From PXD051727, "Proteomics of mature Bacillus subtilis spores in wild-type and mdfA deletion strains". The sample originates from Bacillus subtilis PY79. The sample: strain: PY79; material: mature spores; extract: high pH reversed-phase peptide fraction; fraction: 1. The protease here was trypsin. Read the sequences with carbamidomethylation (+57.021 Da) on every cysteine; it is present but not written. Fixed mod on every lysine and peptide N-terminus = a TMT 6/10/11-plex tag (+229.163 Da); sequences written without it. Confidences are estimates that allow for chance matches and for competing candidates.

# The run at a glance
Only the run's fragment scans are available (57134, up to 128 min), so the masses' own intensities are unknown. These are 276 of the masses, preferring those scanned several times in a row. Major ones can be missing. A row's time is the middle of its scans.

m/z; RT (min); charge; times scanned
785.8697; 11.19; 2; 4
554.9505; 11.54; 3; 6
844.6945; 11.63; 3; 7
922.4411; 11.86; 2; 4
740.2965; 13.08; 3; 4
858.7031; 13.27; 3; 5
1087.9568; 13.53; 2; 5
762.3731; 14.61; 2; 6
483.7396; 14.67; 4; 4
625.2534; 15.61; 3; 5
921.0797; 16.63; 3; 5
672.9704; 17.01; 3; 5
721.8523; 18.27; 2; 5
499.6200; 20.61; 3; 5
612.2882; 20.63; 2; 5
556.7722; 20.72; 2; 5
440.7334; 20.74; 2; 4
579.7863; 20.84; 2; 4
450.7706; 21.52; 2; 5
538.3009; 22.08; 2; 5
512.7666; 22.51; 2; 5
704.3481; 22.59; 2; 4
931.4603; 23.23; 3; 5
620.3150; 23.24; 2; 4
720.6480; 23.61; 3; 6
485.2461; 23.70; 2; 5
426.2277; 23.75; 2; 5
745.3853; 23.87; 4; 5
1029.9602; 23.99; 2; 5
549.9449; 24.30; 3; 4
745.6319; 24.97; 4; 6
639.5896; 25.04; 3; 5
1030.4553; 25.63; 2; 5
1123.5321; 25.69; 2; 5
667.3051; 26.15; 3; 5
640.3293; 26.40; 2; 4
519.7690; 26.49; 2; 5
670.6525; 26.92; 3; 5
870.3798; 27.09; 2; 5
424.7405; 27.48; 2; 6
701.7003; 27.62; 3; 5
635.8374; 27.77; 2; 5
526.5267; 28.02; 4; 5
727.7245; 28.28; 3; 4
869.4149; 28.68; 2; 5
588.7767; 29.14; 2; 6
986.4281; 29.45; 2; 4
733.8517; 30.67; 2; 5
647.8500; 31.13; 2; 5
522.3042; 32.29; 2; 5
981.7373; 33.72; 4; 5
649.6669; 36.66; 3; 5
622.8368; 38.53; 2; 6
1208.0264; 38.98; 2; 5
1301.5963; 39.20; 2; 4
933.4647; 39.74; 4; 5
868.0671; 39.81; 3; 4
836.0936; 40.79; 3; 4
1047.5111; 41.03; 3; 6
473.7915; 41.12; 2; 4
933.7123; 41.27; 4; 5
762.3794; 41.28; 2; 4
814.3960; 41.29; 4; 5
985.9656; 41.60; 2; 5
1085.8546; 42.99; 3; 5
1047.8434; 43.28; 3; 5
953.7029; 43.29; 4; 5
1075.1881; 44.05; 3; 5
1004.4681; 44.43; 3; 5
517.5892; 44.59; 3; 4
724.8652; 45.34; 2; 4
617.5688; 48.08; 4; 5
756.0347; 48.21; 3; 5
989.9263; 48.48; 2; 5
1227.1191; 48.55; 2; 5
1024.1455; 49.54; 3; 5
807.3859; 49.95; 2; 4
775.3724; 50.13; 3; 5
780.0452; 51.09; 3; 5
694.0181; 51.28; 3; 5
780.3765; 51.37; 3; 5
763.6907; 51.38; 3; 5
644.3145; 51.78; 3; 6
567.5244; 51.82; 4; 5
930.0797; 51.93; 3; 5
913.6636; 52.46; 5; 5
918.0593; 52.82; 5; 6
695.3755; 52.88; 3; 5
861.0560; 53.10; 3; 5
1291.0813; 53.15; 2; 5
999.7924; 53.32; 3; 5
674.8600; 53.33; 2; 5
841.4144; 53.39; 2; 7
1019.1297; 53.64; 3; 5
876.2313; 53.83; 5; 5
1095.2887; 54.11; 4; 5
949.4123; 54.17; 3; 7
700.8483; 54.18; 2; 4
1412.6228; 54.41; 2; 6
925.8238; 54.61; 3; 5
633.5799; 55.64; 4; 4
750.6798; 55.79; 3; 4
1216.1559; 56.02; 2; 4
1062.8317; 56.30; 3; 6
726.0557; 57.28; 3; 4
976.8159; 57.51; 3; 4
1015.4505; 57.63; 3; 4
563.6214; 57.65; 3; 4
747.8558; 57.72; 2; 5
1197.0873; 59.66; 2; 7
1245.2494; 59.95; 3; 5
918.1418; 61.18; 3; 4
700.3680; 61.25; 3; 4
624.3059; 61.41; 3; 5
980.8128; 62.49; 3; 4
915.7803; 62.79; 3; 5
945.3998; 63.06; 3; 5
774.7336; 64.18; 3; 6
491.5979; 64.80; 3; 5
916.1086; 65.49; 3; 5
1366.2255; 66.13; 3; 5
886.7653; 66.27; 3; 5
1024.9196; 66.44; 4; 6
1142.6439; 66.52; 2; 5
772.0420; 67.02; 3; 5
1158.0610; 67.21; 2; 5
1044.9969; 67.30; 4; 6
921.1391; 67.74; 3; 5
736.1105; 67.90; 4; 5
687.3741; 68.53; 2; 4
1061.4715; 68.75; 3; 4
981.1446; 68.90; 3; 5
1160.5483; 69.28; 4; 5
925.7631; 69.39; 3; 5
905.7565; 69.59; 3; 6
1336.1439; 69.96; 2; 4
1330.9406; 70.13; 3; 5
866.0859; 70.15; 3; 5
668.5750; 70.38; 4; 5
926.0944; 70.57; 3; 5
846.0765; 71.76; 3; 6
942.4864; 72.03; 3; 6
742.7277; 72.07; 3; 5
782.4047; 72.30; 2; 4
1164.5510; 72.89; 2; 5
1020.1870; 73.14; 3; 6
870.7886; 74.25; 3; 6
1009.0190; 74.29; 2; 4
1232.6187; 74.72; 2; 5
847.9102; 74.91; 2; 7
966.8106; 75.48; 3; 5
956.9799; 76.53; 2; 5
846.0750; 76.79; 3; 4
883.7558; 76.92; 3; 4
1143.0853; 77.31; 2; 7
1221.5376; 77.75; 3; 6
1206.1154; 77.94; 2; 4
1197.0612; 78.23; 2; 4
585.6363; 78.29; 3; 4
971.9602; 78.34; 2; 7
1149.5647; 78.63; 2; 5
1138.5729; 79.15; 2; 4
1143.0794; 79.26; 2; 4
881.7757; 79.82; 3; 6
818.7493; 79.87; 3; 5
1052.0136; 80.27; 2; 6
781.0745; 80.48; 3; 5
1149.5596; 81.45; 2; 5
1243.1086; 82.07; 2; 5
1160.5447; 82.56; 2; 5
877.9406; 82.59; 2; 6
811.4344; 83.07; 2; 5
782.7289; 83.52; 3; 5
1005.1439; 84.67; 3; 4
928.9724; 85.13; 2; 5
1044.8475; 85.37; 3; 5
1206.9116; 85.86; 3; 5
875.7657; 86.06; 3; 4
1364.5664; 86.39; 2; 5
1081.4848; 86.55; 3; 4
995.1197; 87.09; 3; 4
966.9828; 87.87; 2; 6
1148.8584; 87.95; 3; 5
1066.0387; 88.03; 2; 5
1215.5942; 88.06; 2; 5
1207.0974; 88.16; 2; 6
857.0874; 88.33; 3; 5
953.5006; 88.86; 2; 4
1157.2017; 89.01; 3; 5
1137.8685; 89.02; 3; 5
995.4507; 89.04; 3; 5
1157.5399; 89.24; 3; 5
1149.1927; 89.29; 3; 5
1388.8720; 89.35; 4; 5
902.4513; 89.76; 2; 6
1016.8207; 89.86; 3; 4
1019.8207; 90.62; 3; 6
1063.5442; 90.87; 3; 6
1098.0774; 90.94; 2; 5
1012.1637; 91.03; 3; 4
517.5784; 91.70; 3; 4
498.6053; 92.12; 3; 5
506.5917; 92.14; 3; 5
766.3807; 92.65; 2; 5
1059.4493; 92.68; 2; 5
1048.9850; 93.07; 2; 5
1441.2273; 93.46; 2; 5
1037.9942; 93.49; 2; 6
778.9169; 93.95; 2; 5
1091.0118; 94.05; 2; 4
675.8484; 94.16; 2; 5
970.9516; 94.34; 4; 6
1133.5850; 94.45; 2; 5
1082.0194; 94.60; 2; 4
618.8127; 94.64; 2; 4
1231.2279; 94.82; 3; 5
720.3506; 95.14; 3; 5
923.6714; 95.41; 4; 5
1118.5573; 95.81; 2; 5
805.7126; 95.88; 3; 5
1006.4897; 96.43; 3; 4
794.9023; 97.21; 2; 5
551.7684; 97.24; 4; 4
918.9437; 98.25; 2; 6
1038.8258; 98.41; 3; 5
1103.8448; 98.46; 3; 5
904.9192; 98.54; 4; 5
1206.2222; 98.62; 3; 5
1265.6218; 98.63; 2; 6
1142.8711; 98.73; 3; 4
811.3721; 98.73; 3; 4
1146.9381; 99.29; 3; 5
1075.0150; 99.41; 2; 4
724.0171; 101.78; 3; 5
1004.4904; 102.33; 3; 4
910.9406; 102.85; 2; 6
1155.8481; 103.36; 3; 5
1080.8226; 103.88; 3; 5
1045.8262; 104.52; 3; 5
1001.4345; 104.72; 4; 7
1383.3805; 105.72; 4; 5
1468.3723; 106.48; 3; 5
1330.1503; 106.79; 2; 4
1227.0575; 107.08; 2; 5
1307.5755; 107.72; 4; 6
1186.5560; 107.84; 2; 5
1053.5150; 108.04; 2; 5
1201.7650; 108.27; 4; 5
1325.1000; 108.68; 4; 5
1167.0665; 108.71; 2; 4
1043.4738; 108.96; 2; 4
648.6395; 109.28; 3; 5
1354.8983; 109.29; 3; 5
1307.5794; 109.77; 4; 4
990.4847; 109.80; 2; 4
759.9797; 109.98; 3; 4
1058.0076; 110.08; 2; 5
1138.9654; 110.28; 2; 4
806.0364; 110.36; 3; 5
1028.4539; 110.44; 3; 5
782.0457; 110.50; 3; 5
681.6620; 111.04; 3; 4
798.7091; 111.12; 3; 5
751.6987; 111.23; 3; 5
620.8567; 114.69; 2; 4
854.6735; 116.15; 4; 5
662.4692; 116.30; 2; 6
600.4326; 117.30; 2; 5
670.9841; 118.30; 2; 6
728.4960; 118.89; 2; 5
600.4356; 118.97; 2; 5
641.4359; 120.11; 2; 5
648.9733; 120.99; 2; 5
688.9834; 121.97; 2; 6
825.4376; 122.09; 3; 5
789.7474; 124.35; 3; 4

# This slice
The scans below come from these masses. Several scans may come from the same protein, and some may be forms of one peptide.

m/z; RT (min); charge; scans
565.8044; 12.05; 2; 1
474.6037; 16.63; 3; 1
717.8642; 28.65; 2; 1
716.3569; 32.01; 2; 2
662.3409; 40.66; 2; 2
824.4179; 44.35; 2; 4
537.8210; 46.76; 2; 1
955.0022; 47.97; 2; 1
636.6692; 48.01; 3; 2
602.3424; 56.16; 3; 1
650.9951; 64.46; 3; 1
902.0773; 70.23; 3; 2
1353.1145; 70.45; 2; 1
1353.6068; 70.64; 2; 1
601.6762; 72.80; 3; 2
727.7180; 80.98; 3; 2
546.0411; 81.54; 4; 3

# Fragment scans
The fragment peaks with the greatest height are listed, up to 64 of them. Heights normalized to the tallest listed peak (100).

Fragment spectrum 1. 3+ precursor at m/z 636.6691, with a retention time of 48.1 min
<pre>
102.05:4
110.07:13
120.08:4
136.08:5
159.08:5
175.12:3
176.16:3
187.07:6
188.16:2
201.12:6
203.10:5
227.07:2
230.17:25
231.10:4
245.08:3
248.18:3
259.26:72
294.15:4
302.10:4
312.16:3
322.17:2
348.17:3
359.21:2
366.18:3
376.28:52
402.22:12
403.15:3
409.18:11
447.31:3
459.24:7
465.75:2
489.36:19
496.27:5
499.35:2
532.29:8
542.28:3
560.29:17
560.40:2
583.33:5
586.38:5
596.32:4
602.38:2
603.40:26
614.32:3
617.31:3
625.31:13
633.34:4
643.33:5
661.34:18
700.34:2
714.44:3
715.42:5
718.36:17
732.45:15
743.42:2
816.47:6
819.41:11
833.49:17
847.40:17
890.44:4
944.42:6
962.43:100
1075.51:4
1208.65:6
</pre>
Peaks accounted for:
  102.05 immonium E
  159.08 internal-GT
  187.07 internal-GE
  203.10 internal-TT
  227.07 internal-ED-H2O
  230.17 tag ion
  231.10 internal-TE
  245.08 internal-ED
  302.10 internal-GED
  376.28 y1
  402.22 b2
  403.15 internal-TGED
  459.24 b3
  489.36 y2
  532.29 a4
  542.28 b4-H2O
  560.29 b4
  586.38 y3-NH3
  603.40 y3
  633.34 a5
  643.33 b5-H2O
  661.34 b5
  714.44 y4-H2O
  715.42 y4-NH3
  718.36 b6
  732.45 y4
  816.47 y5-NH3
  819.41 a7
  833.49 y5
  847.40 b7
  944.42 b8-H2O
  962.43 b8
  1075.51 b9
Peptide: GDGTTGEDITENLK
Chance of being right: 0.99

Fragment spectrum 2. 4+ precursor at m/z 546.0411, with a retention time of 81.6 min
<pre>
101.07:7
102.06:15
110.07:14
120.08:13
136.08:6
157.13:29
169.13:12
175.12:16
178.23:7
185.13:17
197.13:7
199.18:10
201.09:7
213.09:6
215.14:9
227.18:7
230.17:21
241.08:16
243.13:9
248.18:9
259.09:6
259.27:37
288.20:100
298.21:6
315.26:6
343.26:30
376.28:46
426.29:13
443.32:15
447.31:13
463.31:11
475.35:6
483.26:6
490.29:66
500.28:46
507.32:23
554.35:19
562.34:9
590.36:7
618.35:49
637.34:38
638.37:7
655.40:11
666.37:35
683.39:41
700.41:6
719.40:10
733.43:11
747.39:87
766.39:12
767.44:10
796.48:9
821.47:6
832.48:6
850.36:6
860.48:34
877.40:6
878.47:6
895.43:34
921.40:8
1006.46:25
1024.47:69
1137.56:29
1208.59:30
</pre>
Peaks accounted for:
  102.06 immonium E
  110.07 immonium H
  157.13 internal-IA-CO
  175.12 y1
  185.13 internal-IA
  199.18 internal-LI-CO
  213.09 internal-PD
  215.14 internal-EL-CO
  227.18 internal-LI
  230.17 tag ion
  241.08 internal-EE-H2O
  243.13 internal-EL
  259.09 internal-EE
  288.20 y2
  298.21 internal-LIA
  315.26 a1
  343.26 b1
  426.29 b2-CH4SO
  483.26 y4-NH3
  490.29 b2
  500.28 y4
  554.35 b3-CH4SO
  590.36 a3
  618.35 b3
  637.34 y5
  683.39 b4-CH4SO
  719.40 a4
  747.39 b4
  766.39 y6
  796.48 b5-CH4SO
  832.48 a5
  860.48 b5
  895.43 y7
  1006.46 y8-H2O
  1024.47 y8
  1137.56 y9
  1208.59 y10
Peptide: LM[Oxidation]QELIAIEEEHPDLR
Chance of being right: 0.99

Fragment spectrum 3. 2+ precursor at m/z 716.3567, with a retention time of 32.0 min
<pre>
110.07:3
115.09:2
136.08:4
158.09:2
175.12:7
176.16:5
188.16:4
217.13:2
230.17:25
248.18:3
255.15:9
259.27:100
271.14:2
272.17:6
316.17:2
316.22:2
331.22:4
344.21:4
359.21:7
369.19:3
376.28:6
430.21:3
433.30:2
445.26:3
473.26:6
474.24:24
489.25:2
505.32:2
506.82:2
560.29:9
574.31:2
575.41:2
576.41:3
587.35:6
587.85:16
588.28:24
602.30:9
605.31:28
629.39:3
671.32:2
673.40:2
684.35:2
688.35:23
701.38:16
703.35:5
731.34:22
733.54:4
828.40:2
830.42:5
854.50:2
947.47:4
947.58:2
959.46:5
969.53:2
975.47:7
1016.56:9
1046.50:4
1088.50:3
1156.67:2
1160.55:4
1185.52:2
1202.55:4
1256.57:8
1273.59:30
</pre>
Peaks accounted for:
  158.09 y1-NH3
  175.12 y1
  230.17 tag ion
  255.15 y2-NH3
  272.17 y2
  316.17 internal-PFA
  316.22 a1
  344.21 b1
  369.19 y3-NH3
  430.21 internal-PFAN
  445.26 a2
  473.26 b2
  574.31 a3
  602.30 b3
  684.35 y6-NH3
  701.38 y6
  703.35 a4
  731.34 b4
  828.40 b5
  830.42 y7
  947.47 a6
  959.46 y8
  975.47 b6
  1046.50 b7
  1088.50 y9
  1160.55 b8
Peptide: NEEEPFANPR
Chance of being right: 0.99

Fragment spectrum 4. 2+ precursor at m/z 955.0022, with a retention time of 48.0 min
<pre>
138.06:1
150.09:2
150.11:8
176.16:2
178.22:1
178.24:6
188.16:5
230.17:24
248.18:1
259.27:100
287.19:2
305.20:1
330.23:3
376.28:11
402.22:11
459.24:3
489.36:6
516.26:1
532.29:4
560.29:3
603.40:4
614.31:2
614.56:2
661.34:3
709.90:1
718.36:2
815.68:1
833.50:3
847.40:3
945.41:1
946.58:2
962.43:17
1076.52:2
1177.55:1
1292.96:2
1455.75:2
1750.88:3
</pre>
Peaks accounted for:
  230.17 tag ion
  287.19 b1
  376.28 y1
  402.22 b2
  459.24 b3
  489.36 y2
  532.29 a4
  560.29 b4
  603.40 y3
  661.34 b5
  718.36 b6
  833.50 y5
  847.40 b7
  946.58 y6
  962.43 b8
Peptide: GDGTTGEDITENLK with an M+1 precursor
Chance of being right: 0.99

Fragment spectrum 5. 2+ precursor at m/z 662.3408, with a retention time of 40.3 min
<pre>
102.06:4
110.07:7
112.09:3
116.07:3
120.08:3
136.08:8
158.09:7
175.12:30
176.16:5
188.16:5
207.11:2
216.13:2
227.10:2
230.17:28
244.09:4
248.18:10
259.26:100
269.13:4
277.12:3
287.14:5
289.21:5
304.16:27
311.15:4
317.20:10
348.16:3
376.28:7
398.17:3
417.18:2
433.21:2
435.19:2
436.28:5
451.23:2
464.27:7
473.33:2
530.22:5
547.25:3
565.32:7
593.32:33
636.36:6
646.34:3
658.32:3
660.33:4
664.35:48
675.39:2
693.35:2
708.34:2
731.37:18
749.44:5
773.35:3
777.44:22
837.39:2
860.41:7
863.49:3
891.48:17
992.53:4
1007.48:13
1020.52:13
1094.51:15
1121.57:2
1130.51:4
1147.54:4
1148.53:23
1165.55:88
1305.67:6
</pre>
Peaks accounted for:
  102.06 immonium E
  112.09 immonium R-NH3
  120.08 immonium F
  158.09 y1-NH3
  175.12 y1
  230.17 tag ion
  244.09 internal-NE
  277.12 internal-FE
  287.14 y2-NH3
  289.21 a1
  304.16 y2
  317.20 b1
  348.16 internal-FEA
  433.21 y3
  436.28 a2
  464.27 b2
  530.22 y4-NH3
  547.25 y4
  565.32 a3
  593.32 b3
  636.36 a4
  646.34 b4-H2O
  660.33 y5
  664.35 b4
  731.37 y6
  749.44 a5
  777.44 b5
  860.41 y7
  863.49 a6
  891.48 b6
  992.53 a7
  1007.48 y8
  1020.52 b7
Peptide: SFEALNEER
Chance of being right: 0.99

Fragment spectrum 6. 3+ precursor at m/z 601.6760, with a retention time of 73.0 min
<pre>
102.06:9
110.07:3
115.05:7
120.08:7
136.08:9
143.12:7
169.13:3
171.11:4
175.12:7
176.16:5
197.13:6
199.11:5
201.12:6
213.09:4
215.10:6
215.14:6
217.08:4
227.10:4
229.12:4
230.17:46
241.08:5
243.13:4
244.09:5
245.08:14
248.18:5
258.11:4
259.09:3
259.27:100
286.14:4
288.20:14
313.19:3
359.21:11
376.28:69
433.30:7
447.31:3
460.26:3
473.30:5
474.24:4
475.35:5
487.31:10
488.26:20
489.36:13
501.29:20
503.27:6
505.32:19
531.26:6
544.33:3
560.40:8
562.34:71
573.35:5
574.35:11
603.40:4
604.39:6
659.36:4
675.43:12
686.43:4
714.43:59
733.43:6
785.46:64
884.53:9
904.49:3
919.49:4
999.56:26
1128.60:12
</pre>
Peaks accounted for:
  102.06 immonium E
  143.12 internal-AV-CO
  171.11 internal-AV
  215.10 internal-VD
  215.14 internal-EL-CO
  217.08 internal-DE-CO
  230.17 tag ion
  243.13 internal-EL
  245.08 internal-DE
  286.14 internal-AVD
  359.21 b1
  376.28 y1
  460.26 a2
  487.31 y2-H2O
  488.26 b2
  505.32 y2
  544.33 y3-H2O
  562.34 y3
  573.35 a3
  675.43 y4
  686.43 a4
  714.43 b4
  785.46 b5
  884.53 b6
  919.49 y6
  999.56 b7
  1128.60 b8
Peptide: EELLAVDEIGEK
Chance of being right: 0.99

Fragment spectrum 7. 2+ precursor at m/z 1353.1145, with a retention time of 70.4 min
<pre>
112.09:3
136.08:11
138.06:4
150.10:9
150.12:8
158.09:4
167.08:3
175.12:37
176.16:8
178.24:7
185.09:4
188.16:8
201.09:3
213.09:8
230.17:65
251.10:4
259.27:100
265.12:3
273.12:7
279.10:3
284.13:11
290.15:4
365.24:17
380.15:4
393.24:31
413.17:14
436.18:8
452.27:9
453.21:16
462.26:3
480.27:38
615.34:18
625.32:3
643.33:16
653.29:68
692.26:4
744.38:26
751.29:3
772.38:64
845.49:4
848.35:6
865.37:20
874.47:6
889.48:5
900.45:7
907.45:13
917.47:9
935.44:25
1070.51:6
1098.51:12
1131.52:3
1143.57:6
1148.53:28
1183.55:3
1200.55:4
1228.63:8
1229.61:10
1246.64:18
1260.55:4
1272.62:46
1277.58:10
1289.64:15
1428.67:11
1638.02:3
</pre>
Peaks accounted for:
  112.09 immonium R-NH3
  136.08 immonium Y
  158.09 y1-NH3
  167.08 internal-PS-H2O
  175.12 y1
  185.09 internal-PS
  201.09 internal-AE
  213.09 internal-PD
  230.17 tag ion
  251.10 internal-SY
  265.12 internal-YT
  273.12 y2-NH3
  279.10 internal-YD
  284.13 internal-PDA
  290.15 y2
  365.24 a1
  380.15 internal-SYE
  393.24 b1
  413.17 internal-PDAE
  436.18 y3-NH3
  452.27 a2
  453.21 y3
  462.26 b2-H2O
  480.27 b2
  615.34 a3
  625.32 b3-H2O
  643.33 b3
  653.29 y5
  744.38 a4
  751.29 y6-NH3
  772.38 b4
  848.35 y7-NH3
  865.37 y7
  907.45 a5
  935.44 b5
  1070.51 a6
  1098.51 b6
  1148.53 y10
  1260.55 y11-NH3
  1277.58 y11
Peptide: YSYEYYTLDEPSVPDAEYDR with an M+1 precursor
Chance of being right: 0.99

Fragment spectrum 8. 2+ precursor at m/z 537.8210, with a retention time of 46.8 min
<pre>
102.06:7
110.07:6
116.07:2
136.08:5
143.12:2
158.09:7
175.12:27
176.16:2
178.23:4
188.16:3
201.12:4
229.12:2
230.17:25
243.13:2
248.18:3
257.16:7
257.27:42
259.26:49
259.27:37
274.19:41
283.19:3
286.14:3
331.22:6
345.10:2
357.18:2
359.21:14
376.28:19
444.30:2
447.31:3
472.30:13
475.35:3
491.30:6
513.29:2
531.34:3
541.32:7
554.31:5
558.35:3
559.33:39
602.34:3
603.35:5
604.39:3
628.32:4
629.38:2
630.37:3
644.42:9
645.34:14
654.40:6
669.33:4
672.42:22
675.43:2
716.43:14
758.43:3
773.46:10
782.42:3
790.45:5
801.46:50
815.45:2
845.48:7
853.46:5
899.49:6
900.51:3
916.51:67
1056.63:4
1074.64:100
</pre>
Peaks accounted for:
  102.06 immonium E
  158.09 y1-NH3
  175.12 y1
  230.17 tag ion
  257.16 y2-NH3
  274.19 y2
  331.22 a1
  359.21 b1
  444.30 a2
  472.30 b2
  531.34 a3
  541.32 b3-H2O
  559.33 b3
  603.35 y5
  644.42 a4
  654.40 b4-H2O
  672.42 b4
  716.43 y6
  773.46 a5
  801.46 b5
  1074.64 precursor
Peptide: ELSIEVR
Chance of being right: 0.99

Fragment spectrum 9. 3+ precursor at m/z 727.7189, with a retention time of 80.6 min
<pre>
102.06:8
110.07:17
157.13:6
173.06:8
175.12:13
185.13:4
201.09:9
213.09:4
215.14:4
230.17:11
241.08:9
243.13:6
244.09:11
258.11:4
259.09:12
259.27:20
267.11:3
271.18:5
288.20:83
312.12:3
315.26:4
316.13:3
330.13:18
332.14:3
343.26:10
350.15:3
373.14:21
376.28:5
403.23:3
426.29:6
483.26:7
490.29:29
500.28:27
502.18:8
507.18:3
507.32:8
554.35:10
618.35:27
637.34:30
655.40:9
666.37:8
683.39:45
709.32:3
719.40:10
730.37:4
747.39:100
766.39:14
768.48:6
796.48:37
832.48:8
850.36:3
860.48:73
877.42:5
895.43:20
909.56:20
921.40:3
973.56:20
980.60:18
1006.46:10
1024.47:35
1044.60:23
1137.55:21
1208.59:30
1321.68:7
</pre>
Same neutral mass as scan 2, in a different charge state. Recurring here: scan 2's y2, y4, y5, y6, y7, y8, y9 and y10.
Peaks accounted for:
  102.06 immonium E
  110.07 immonium H
  157.13 internal-IA-CO
  175.12 y1
  185.13 internal-IA
  213.09 internal-PD
  215.14 internal-EL-CO
  230.17 tag ion
  241.08 internal-EE-H2O
  243.13 internal-EL
  258.11 internal-QE
  259.09 internal-EE
  267.11 internal-EH
  271.18 y2-NH3
  288.20 y2
  315.26 a1
  343.26 b1
  350.15 internal-HPD
  403.23 y3
  426.29 b2-CH4SO
  483.26 y4-NH3
  490.29 b2
  500.28 y4
  554.35 b3-CH4SO
  618.35 b3
  637.34 y5
  683.39 b4-CH4SO
  719.40 a4
  730.37 b4-NH3
  747.39 b4
  766.39 y6
  796.48 b5-CH4SO
  832.48 a5
  860.48 b5
  877.42 y7-H2O
  895.43 y7
  909.56 b6-CH4SO
  973.56 b6
  980.60 b7-CH4SO
  1006.46 y8-H2O
  1024.47 y8
  1044.60 b7
  1137.55 y9
  1208.59 y10
  1321.68 y11
Peptide: LM[Oxidation]QELIAIEEEHPDLR
Chance of being right: 0.99

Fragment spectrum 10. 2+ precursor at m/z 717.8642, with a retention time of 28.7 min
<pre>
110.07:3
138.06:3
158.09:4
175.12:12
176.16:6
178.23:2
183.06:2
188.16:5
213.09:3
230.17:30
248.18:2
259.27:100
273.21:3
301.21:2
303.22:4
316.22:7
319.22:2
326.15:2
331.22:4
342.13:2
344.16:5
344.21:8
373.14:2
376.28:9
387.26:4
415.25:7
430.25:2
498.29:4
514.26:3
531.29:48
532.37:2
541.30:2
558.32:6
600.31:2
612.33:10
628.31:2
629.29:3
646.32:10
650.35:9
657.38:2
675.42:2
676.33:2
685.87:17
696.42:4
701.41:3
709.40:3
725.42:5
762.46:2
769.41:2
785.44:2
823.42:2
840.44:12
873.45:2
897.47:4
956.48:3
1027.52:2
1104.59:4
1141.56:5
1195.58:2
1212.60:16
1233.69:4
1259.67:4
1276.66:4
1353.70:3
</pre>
Peaks accounted for:
  158.09 y1-NH3
  175.12 y1
  230.17 tag ion
  316.22 a1
  344.16 y3-NH3
  344.21 b1
  387.26 a2
  415.25 b2
  498.29 b3-CH4SO
  514.26 y5-NH3
  531.29 y5
  612.33 b4-CH4SO
  628.31 y6-H2O
  629.29 y6-NH3
  646.32 y6
  676.33 b4
  685.87 precursor-CH4SO 2+
  725.42 b5-CH4SO
  840.44 b6-CH4SO
  873.45 y8
  897.47 b7-CH4SO
  956.48 y9-CH4SO
  1027.52 y10-CH4SO
Peptide: NAM[Oxidation]NIDGLGER
Chance of being right: 0.99

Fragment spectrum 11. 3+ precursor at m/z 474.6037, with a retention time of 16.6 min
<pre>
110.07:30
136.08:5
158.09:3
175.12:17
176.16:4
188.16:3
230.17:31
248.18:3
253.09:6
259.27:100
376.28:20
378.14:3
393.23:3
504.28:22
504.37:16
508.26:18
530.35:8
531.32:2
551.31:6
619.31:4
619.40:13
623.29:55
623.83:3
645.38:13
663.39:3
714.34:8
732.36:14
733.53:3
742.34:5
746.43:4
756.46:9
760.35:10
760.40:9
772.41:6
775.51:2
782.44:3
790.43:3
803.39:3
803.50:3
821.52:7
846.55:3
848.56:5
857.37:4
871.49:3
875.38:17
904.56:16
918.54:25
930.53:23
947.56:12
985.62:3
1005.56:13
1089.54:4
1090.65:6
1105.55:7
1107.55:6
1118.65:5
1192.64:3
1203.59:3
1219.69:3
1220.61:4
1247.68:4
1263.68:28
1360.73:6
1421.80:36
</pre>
Peaks accounted for:
  158.09 y1-NH3
  175.12 y1
  230.17 tag ion
  504.28 y4
  619.31 y5
  775.51 a3
  803.50 b3
  918.54 b4
  1005.56 b5
  1090.65 a6
  1118.65 b6
  1219.69 a7
  1247.68 b7
  1421.80 precursor
Peptide: SKEN[Deamidated]SLER
Chance of being right: 0.60

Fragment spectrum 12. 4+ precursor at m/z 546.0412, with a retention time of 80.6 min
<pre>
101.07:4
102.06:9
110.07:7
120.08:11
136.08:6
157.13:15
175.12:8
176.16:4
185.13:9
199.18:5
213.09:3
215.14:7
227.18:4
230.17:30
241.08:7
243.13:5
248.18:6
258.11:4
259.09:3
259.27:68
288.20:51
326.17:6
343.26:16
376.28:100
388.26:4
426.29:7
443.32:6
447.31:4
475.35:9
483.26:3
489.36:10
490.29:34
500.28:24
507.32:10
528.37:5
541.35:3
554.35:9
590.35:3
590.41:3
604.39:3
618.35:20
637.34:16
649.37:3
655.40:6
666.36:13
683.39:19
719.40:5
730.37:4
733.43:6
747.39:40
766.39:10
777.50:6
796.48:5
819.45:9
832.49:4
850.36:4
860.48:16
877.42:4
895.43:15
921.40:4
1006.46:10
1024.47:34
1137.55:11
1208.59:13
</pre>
Same precursor as scan 2. Shared peaks include scan 2's y2, y4, y5, y6, y7, y8, y9 and y10.
Peaks accounted for:
  102.06 immonium E
  110.07 immonium H
  157.13 internal-IA-CO
  175.12 y1
  185.13 internal-IA
  199.18 internal-LI-CO
  213.09 internal-PD
  215.14 internal-EL-CO
  227.18 internal-LI
  230.17 tag ion
  241.08 internal-EE-H2O
  243.13 internal-EL
  258.11 internal-QE
  259.09 internal-EE
  288.20 y2
  326.17 internal-PDL
  343.26 b1
  426.29 b2-CH4SO
  483.26 y4-NH3
  490.29 b2
  500.28 y4
  554.35 b3-CH4SO
  590.35 a3
  618.35 b3
  637.34 y5
  683.39 b4-CH4SO
  719.40 a4
  730.37 b4-NH3
  747.39 b4
  766.39 y6
  796.48 b5-CH4SO
  832.49 a5
  860.48 b5
  877.42 y7-H2O
  895.43 y7
  1006.46 y8-H2O
  1024.47 y8
  1137.55 y9
  1208.59 y10
Peptide: LM[Oxidation]QELIAIEEEHPDLR
Chance of being right: 0.99

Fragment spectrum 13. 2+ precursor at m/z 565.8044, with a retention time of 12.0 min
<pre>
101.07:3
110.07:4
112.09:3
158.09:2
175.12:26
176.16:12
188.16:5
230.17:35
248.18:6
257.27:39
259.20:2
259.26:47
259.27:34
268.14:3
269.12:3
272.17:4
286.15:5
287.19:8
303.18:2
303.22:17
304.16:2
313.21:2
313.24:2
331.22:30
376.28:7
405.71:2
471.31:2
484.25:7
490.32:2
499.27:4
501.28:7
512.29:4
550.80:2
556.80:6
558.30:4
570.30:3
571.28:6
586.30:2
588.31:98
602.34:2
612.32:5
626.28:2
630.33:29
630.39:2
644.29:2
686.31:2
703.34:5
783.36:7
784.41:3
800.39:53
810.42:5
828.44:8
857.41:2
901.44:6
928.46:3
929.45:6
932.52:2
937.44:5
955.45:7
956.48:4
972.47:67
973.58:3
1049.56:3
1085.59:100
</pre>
Peaks accounted for:
  101.07 immonium Q
  112.09 immonium R-NH3
  158.09 y1-NH3
  175.12 y1
  230.17 tag ion
  286.15 y2-NH3
  303.18 y2
  303.22 a1
  331.22 b1
  484.25 y4-NH3
  501.28 y4
  556.80 precursor-H2O 2+
  570.30 y5-H2O
  571.28 y5-NH3
  588.31 y5
  602.34 a4
  612.32 b4-H2O
  626.28 internal-PDSPTQ
  630.33 b4
  686.31 y6-NH3
  703.34 y6
  783.36 y7-NH3
  800.39 y7
  810.42 b6-H2O
  828.44 b6
Peptide: TPDSPTQR
Chance of being right: 0.99

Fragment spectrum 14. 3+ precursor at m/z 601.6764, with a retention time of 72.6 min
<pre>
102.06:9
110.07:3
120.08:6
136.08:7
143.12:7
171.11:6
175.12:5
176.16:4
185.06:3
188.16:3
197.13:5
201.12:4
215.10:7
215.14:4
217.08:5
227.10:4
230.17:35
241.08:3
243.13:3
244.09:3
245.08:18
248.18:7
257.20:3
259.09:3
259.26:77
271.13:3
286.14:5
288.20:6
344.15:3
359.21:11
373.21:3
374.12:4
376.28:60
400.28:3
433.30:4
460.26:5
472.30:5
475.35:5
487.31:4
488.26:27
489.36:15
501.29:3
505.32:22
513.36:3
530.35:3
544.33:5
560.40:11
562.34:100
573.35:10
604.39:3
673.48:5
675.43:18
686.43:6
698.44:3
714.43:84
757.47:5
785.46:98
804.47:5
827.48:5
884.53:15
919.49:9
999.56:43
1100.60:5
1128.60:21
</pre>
The same precursor as scan 6 and at about the same time. The peaks in common include that scan's b6, b7, b8, y1, y2, y3, y4 and y6.
Peaks accounted for:
  102.06 immonium E
  143.12 internal-AV-CO
  171.11 internal-AV
  215.10 internal-VD
  215.14 internal-EL-CO
  217.08 internal-DE-CO
  230.17 tag ion
  243.13 internal-EL
  245.08 internal-DE
  286.14 internal-AVD
  344.15 internal-VDE
  359.21 b1
  376.28 y1
  460.26 a2
  487.31 y2-H2O
  488.26 b2
  505.32 y2
  544.33 y3-H2O
  562.34 y3
  573.35 a3
  675.43 y4
  686.43 a4
  714.43 b4
  757.47 a5
  785.46 b5
  804.47 y5
  884.53 b6
  919.49 y6
  999.56 b7
  1100.60 a8
  1128.60 b8
Peptide: EELLAVDEIGEK
Chance of being right: 0.99

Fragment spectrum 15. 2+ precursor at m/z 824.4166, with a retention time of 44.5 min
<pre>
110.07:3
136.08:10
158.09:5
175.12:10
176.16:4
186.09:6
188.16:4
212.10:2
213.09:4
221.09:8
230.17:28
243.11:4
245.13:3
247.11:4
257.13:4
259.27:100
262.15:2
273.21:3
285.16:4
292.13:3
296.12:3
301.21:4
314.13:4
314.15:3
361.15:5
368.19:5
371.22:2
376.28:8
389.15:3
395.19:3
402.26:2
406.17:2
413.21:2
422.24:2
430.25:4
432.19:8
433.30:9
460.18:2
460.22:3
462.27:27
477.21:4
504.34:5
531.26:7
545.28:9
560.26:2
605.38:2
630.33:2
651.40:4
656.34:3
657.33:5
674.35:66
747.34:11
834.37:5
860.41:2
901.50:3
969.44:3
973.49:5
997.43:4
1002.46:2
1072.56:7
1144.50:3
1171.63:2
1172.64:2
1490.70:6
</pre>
Peaks accounted for:
  136.08 immonium Y
  230.17 tag ion
  273.21 a1
  301.21 b1
  376.28 y1
  402.26 a2
  430.25 b2
  433.30 y2
  504.34 y3
  545.28 b3
  651.40 y4
  747.34 b5
  834.37 b6
  901.50 y6
  969.44 a7
  997.43 b7
  1144.50 b8
Peptide: AEDSDSYFAGK
Chance of being right: 0.99

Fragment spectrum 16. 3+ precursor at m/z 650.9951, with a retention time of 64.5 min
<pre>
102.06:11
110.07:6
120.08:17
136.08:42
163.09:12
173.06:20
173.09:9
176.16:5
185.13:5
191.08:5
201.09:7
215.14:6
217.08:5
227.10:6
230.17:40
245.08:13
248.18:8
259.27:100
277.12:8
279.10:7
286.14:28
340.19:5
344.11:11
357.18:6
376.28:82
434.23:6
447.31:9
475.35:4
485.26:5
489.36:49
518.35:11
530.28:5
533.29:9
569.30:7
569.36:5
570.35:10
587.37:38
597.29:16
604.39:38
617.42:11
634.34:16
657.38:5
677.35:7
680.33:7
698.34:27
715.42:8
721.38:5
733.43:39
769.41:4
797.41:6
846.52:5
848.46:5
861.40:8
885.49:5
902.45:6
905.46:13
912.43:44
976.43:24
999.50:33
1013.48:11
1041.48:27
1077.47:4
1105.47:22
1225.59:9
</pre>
Peaks accounted for:
  102.06 immonium E
  136.08 immonium Y
  230.17 tag ion
  376.28 y1
  434.23 b2
  489.36 y2
  533.29 b3-CH4SO
  569.30 a3
  597.29 b3
  604.39 y3
  634.34 b4-CH4SO
  680.33 b4-H2O
  698.34 b4
  715.42 y4-H2O
  733.43 y4
  797.41 b5-CH4SO
  846.52 y5
  861.40 b5
  912.43 b6-CH4SO
  976.43 b6
  1041.48 b7-CH4SO
  1077.47 a7
  1105.47 b7
Peptide: M[Oxidation]GYTYDEIEDLK
Chance of being right: 0.99

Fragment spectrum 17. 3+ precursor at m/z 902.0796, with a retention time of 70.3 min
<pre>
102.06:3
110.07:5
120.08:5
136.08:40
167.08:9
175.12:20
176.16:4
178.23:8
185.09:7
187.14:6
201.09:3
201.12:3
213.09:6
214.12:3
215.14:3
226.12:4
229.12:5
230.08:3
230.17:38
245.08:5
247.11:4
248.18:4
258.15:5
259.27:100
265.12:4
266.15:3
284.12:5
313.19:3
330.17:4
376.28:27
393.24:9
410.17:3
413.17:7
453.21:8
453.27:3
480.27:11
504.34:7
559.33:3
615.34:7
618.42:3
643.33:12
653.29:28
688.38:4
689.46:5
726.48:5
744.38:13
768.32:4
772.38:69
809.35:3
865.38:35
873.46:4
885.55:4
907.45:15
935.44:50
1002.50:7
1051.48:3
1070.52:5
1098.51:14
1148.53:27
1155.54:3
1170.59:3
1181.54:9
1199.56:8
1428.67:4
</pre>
Peaks accounted for:
  102.06 immonium E
  136.08 immonium Y
  167.08 internal-PS-H2O
  175.12 y1
  185.09 internal-PS
  187.14 internal-TL-CO
  201.09 internal-AE
  201.12 internal-LD-CO
  213.09 internal-PD
  215.14 internal-TL
  229.12 internal-LD
  230.17 tag ion
  245.08 internal-DE
  247.11 internal-YT-H2O
  265.12 internal-YT
  284.12 internal-PDA
  330.17 internal-TLD
  393.24 b1
  413.17 internal-PDAE
  453.21 y3
  480.27 b2
  615.34 a3
  643.33 b3
  653.29 y5
  744.38 a4
  768.32 y6
  772.38 b4
  865.38 y7
  907.45 a5
  935.44 b5
  1051.48 y9
  1070.52 a6
  1098.51 b6
  1148.53 y10
  1181.54 b7-H2O
  1199.56 b7
Peptide: YSYEYYTLDEPSVPDAEYDR
Chance of being right: 0.99

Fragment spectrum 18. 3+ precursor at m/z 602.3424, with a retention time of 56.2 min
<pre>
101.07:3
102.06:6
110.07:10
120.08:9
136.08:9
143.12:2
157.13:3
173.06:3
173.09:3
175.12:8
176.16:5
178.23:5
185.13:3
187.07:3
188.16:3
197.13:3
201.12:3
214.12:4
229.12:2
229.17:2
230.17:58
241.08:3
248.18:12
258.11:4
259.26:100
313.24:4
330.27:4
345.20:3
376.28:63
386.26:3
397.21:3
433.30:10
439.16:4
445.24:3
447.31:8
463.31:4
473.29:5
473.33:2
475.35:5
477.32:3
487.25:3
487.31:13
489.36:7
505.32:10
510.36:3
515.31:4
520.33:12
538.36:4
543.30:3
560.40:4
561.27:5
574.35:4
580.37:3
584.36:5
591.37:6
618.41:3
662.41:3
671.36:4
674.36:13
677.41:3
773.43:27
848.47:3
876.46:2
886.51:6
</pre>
Peaks accounted for:
  102.06 immonium E
  230.17 tag ion
  258.11 internal-AGE
  345.20 b1
  376.28 y1
  463.31 y2
  520.33 y3
  561.27 b3
  591.37 y4
  662.41 y5
  674.36 b4
  773.43 b5
  848.47 y7
  886.51 b6
Peptide: N[Deamidated]TDLVIAGEAAGSK
Chance of being right: 0.99

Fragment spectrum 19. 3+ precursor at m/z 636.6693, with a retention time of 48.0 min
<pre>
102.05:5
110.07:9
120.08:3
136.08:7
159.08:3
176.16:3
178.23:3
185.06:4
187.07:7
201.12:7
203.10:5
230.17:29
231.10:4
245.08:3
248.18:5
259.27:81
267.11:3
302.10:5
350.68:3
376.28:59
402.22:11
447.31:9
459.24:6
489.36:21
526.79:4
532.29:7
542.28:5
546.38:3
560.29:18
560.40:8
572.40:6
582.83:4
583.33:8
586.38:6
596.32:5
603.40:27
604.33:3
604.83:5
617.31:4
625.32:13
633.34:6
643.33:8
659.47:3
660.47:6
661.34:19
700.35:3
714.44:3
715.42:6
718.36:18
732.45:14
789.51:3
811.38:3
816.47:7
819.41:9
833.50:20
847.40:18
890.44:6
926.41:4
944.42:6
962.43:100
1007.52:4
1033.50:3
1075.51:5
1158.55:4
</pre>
The same precursor as scan 1 and at about the same time. Shared peaks include that scan's b7, b8, b9, y1, y2, y3, y4 and y5.
Peaks accounted for:
  102.05 immonium E
  159.08 internal-GT
  187.07 internal-GE
  203.10 internal-TT
  230.17 tag ion
  231.10 internal-TE
  245.08 internal-ED
  302.10 internal-GED
  376.28 y1
  402.22 b2
  459.24 b3
  489.36 y2
  532.29 a4
  542.28 b4-H2O
  560.29 b4
  586.38 y3-NH3
  603.40 y3
  633.34 a5
  643.33 b5-H2O
  661.34 b5
  700.35 b6-H2O
  714.44 y4-H2O
  715.42 y4-NH3
  718.36 b6
  732.45 y4
  816.47 y5-NH3
  819.41 a7
  833.50 y5
  847.40 b7
  944.42 b8-H2O
  962.43 b8
  1075.51 b9
  1158.55 b10-H2O
Peptide: GDGTTGEDITENLK
Chance of being right: 0.99

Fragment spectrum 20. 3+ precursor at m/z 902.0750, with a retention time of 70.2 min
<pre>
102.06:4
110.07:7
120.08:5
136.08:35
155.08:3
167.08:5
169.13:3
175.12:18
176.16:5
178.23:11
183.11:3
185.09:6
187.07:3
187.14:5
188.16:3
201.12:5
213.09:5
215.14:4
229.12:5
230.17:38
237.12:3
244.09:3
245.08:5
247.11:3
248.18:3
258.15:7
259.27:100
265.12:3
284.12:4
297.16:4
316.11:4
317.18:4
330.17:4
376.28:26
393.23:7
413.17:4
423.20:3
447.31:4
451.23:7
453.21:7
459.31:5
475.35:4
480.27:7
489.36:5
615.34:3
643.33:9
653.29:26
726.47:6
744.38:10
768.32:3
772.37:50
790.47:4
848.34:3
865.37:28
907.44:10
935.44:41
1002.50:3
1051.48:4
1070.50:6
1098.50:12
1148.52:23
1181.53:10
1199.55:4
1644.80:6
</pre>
Same precursor as scan 17 and at about the same time. The peaks in common include scan 17's b7, y1, y3, y5, y6, y7, y9 and y10.
Peaks accounted for:
  102.06 immonium E
  136.08 immonium Y
  167.08 internal-PS-H2O
  175.12 y1
  185.09 internal-PS
  187.07 internal-DA
  187.14 internal-TL-CO
  201.12 internal-LD-CO
  213.09 internal-PD
  215.14 internal-TL
  229.12 internal-LD
  230.17 tag ion
  237.12 internal-YT-CO
  245.08 internal-DE
  247.11 internal-YT-H2O
  265.12 internal-YT
  284.12 internal-PDA
  316.11 internal-DAE
  330.17 internal-TLD
  393.23 b1
  413.17 internal-PDAE
  453.21 y3
  480.27 b2
  615.34 a3
  643.33 b3
  653.29 y5
  744.38 a4
  768.32 y6
  772.37 b4
  848.34 y7-NH3
  865.37 y7
  907.44 a5
  935.44 b5
  1051.48 y9
  1070.50 a6
  1098.50 b6
  1148.52 y10
  1181.53 b7-H2O
  1199.55 b7
Peptide: YSYEYYTLDEPSVPDAEYDR
Chance of being right: 0.99

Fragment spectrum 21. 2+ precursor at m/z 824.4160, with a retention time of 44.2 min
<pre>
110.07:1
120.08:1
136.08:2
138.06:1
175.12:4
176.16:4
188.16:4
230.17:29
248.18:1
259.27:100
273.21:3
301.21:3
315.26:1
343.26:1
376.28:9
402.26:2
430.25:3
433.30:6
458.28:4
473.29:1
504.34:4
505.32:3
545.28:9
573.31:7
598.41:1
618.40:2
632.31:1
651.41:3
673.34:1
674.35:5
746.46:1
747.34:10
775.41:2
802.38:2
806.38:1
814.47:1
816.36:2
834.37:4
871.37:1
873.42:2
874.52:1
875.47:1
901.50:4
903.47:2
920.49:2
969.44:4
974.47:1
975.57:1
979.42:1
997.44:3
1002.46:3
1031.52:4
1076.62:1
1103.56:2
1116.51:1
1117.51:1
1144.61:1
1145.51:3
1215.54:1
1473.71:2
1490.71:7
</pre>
Same precursor as scan 15 and at about the same time. The peaks in common include scan 15's b5, b6, b7, y1, y2, y3, y4 and y6.
Peaks accounted for:
  120.08 immonium F
  136.08 immonium Y
  230.17 tag ion
  273.21 a1
  301.21 b1
  376.28 y1
  402.26 a2
  430.25 b2
  433.30 y2
  504.34 y3
  545.28 b3
  632.31 b4
  651.41 y4
  747.34 b5
  806.38 a6
  814.47 y5
  816.36 b6-H2O
  834.37 b6
  901.50 y6
  969.44 a7
  979.42 b7-H2O
  997.44 b7
  1103.56 y8
  1215.54 b9
Peptide: AEDSDSYFAGK
Chance of being right: 0.99
Likely interfering peptide: LDDTTQQIEK, charge 2, m/z 824.96; its peaks: b2 458.28, y2 505.32, b3 573.31, y3 618.40, b4 674.35, y4 746.46, b5 775.41, y5 874.52, b6 903.47, y6 975.57, b7 1031.52, y7 1076.62, b8 1144.61

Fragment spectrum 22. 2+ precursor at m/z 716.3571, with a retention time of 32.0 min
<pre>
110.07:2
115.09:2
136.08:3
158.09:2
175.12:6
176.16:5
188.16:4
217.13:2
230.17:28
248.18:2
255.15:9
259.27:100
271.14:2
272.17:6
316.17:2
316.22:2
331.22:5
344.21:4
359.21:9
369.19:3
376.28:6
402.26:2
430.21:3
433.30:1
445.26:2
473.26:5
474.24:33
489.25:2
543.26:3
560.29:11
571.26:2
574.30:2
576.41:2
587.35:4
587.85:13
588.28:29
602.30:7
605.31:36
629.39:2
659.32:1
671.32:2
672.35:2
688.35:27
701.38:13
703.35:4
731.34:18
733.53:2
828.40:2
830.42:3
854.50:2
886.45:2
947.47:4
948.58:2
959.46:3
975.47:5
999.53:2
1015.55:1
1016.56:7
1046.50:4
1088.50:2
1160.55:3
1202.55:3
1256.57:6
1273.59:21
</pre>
Same precursor as scan 3 and at about the same time. Recurring here: scan 3's b7, b8, y1, y2, y6, y7, y8 and y9.
Peaks accounted for:
  158.09 y1-NH3
  175.12 y1
  230.17 tag ion
  255.15 y2-NH3
  272.17 y2
  316.17 internal-PFA
  316.22 a1
  344.21 b1
  369.19 y3-NH3
  430.21 internal-PFAN
  445.26 a2
  473.26 b2
  574.30 a3
  602.30 b3
  701.38 y6
  703.35 a4
  731.34 b4
  828.40 b5
  830.42 y7
  947.47 a6
  959.46 y8
  975.47 b6
  1046.50 b7
  1088.50 y9
  1160.55 b8
Peptide: NEEEPFANPR
Chance of being right: 0.99

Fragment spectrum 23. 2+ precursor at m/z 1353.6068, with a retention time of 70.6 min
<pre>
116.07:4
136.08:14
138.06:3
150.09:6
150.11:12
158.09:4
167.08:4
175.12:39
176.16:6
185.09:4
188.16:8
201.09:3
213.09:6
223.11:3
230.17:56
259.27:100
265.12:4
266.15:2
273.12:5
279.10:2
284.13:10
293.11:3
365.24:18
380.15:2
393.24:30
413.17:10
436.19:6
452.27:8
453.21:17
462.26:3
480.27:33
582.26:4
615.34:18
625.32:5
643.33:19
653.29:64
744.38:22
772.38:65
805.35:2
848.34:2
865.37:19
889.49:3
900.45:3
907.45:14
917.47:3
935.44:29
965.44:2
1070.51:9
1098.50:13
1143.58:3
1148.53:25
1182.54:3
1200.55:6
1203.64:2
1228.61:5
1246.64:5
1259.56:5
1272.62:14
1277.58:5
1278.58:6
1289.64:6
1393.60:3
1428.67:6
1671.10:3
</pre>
Peaks accounted for:
  136.08 immonium Y
  158.09 y1-NH3
  167.08 internal-PS-H2O
  175.12 y1
  185.09 internal-PS
  201.09 internal-AE
  213.09 internal-PD
  230.17 tag ion
  265.12 internal-YT
  273.12 y2-NH3
  279.10 internal-YD
  284.13 internal-PDA
  293.11 internal-YE
  365.24 a1
  380.15 internal-SYE
  393.24 b1
  413.17 internal-PDAE
  436.19 y3-NH3
  452.27 a2
  453.21 y3
  462.26 b2-H2O
  480.27 b2
  582.26 y4
  615.34 a3
  625.32 b3-H2O
  643.33 b3
  653.29 y5
  744.38 a4
  772.38 b4
  848.34 y7-NH3
  865.37 y7
  907.45 a5
  935.44 b5
  1070.51 a6
  1098.50 b6
  1148.53 y10
  1259.56 y11-H2O
  1277.58 y11
  1278.58 y11 iso1
Peptide: YSYEYYTLDEPSVPDAEYDR with an M+2 precursor
Chance of being right: 0.99

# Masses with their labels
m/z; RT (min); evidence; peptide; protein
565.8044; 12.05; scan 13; TPDSPTQR; ligA
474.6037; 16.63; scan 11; SKEN[Deamidated]SLER (uncertain); ligA, if the peptide is right
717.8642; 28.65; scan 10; NAM[Oxidation]NIDGLGER; ligA
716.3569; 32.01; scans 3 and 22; NEEEPFANPR; ligA
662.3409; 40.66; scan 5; SFEALNEER; ligA
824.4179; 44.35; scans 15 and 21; AEDSDSYFAGK; ligA
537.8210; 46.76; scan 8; ELSIEVR; ligA
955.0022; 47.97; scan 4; GDGTTGEDITENLK with an M+1 precursor; ligA
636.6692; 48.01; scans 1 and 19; GDGTTGEDITENLK; ligA
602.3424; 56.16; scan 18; N[Deamidated]TDLVIAGEAAGSK; ligA
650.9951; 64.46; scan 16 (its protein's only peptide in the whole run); M[Oxidation]GYTYDEIEDLK; rsbW (rests on one peptide)
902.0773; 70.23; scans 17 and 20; YSYEYYTLDEPSVPDAEYDR; ligA
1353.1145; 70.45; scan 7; YSYEYYTLDEPSVPDAEYDR with an M+1 precursor; ligA
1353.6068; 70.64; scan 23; YSYEYYTLDEPSVPDAEYDR with an M+2 precursor; ligA
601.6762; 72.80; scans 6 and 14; EELLAVDEIGEK; ligA
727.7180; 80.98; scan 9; LM[Oxidation]QELIAIEEEHPDLR; ligA
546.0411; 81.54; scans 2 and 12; LM[Oxidation]QELIAIEEEHPDLR; ligA

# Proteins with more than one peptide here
- Scans 1, 2, 3, 4, 5, 6, 7, 8, 9, 10, 12, 13, 14, 15, 17, 18, 19, 20, 21, 22 and 23: 11 peptides of DNA ligase (ligA, O31498). These scans cover residues 20-63, 137-150, 162-168, 177-185, 188-197, 442-452, 539-550, 588-598 and 632-645 of its 668 residues. Scan 11 may belong here too.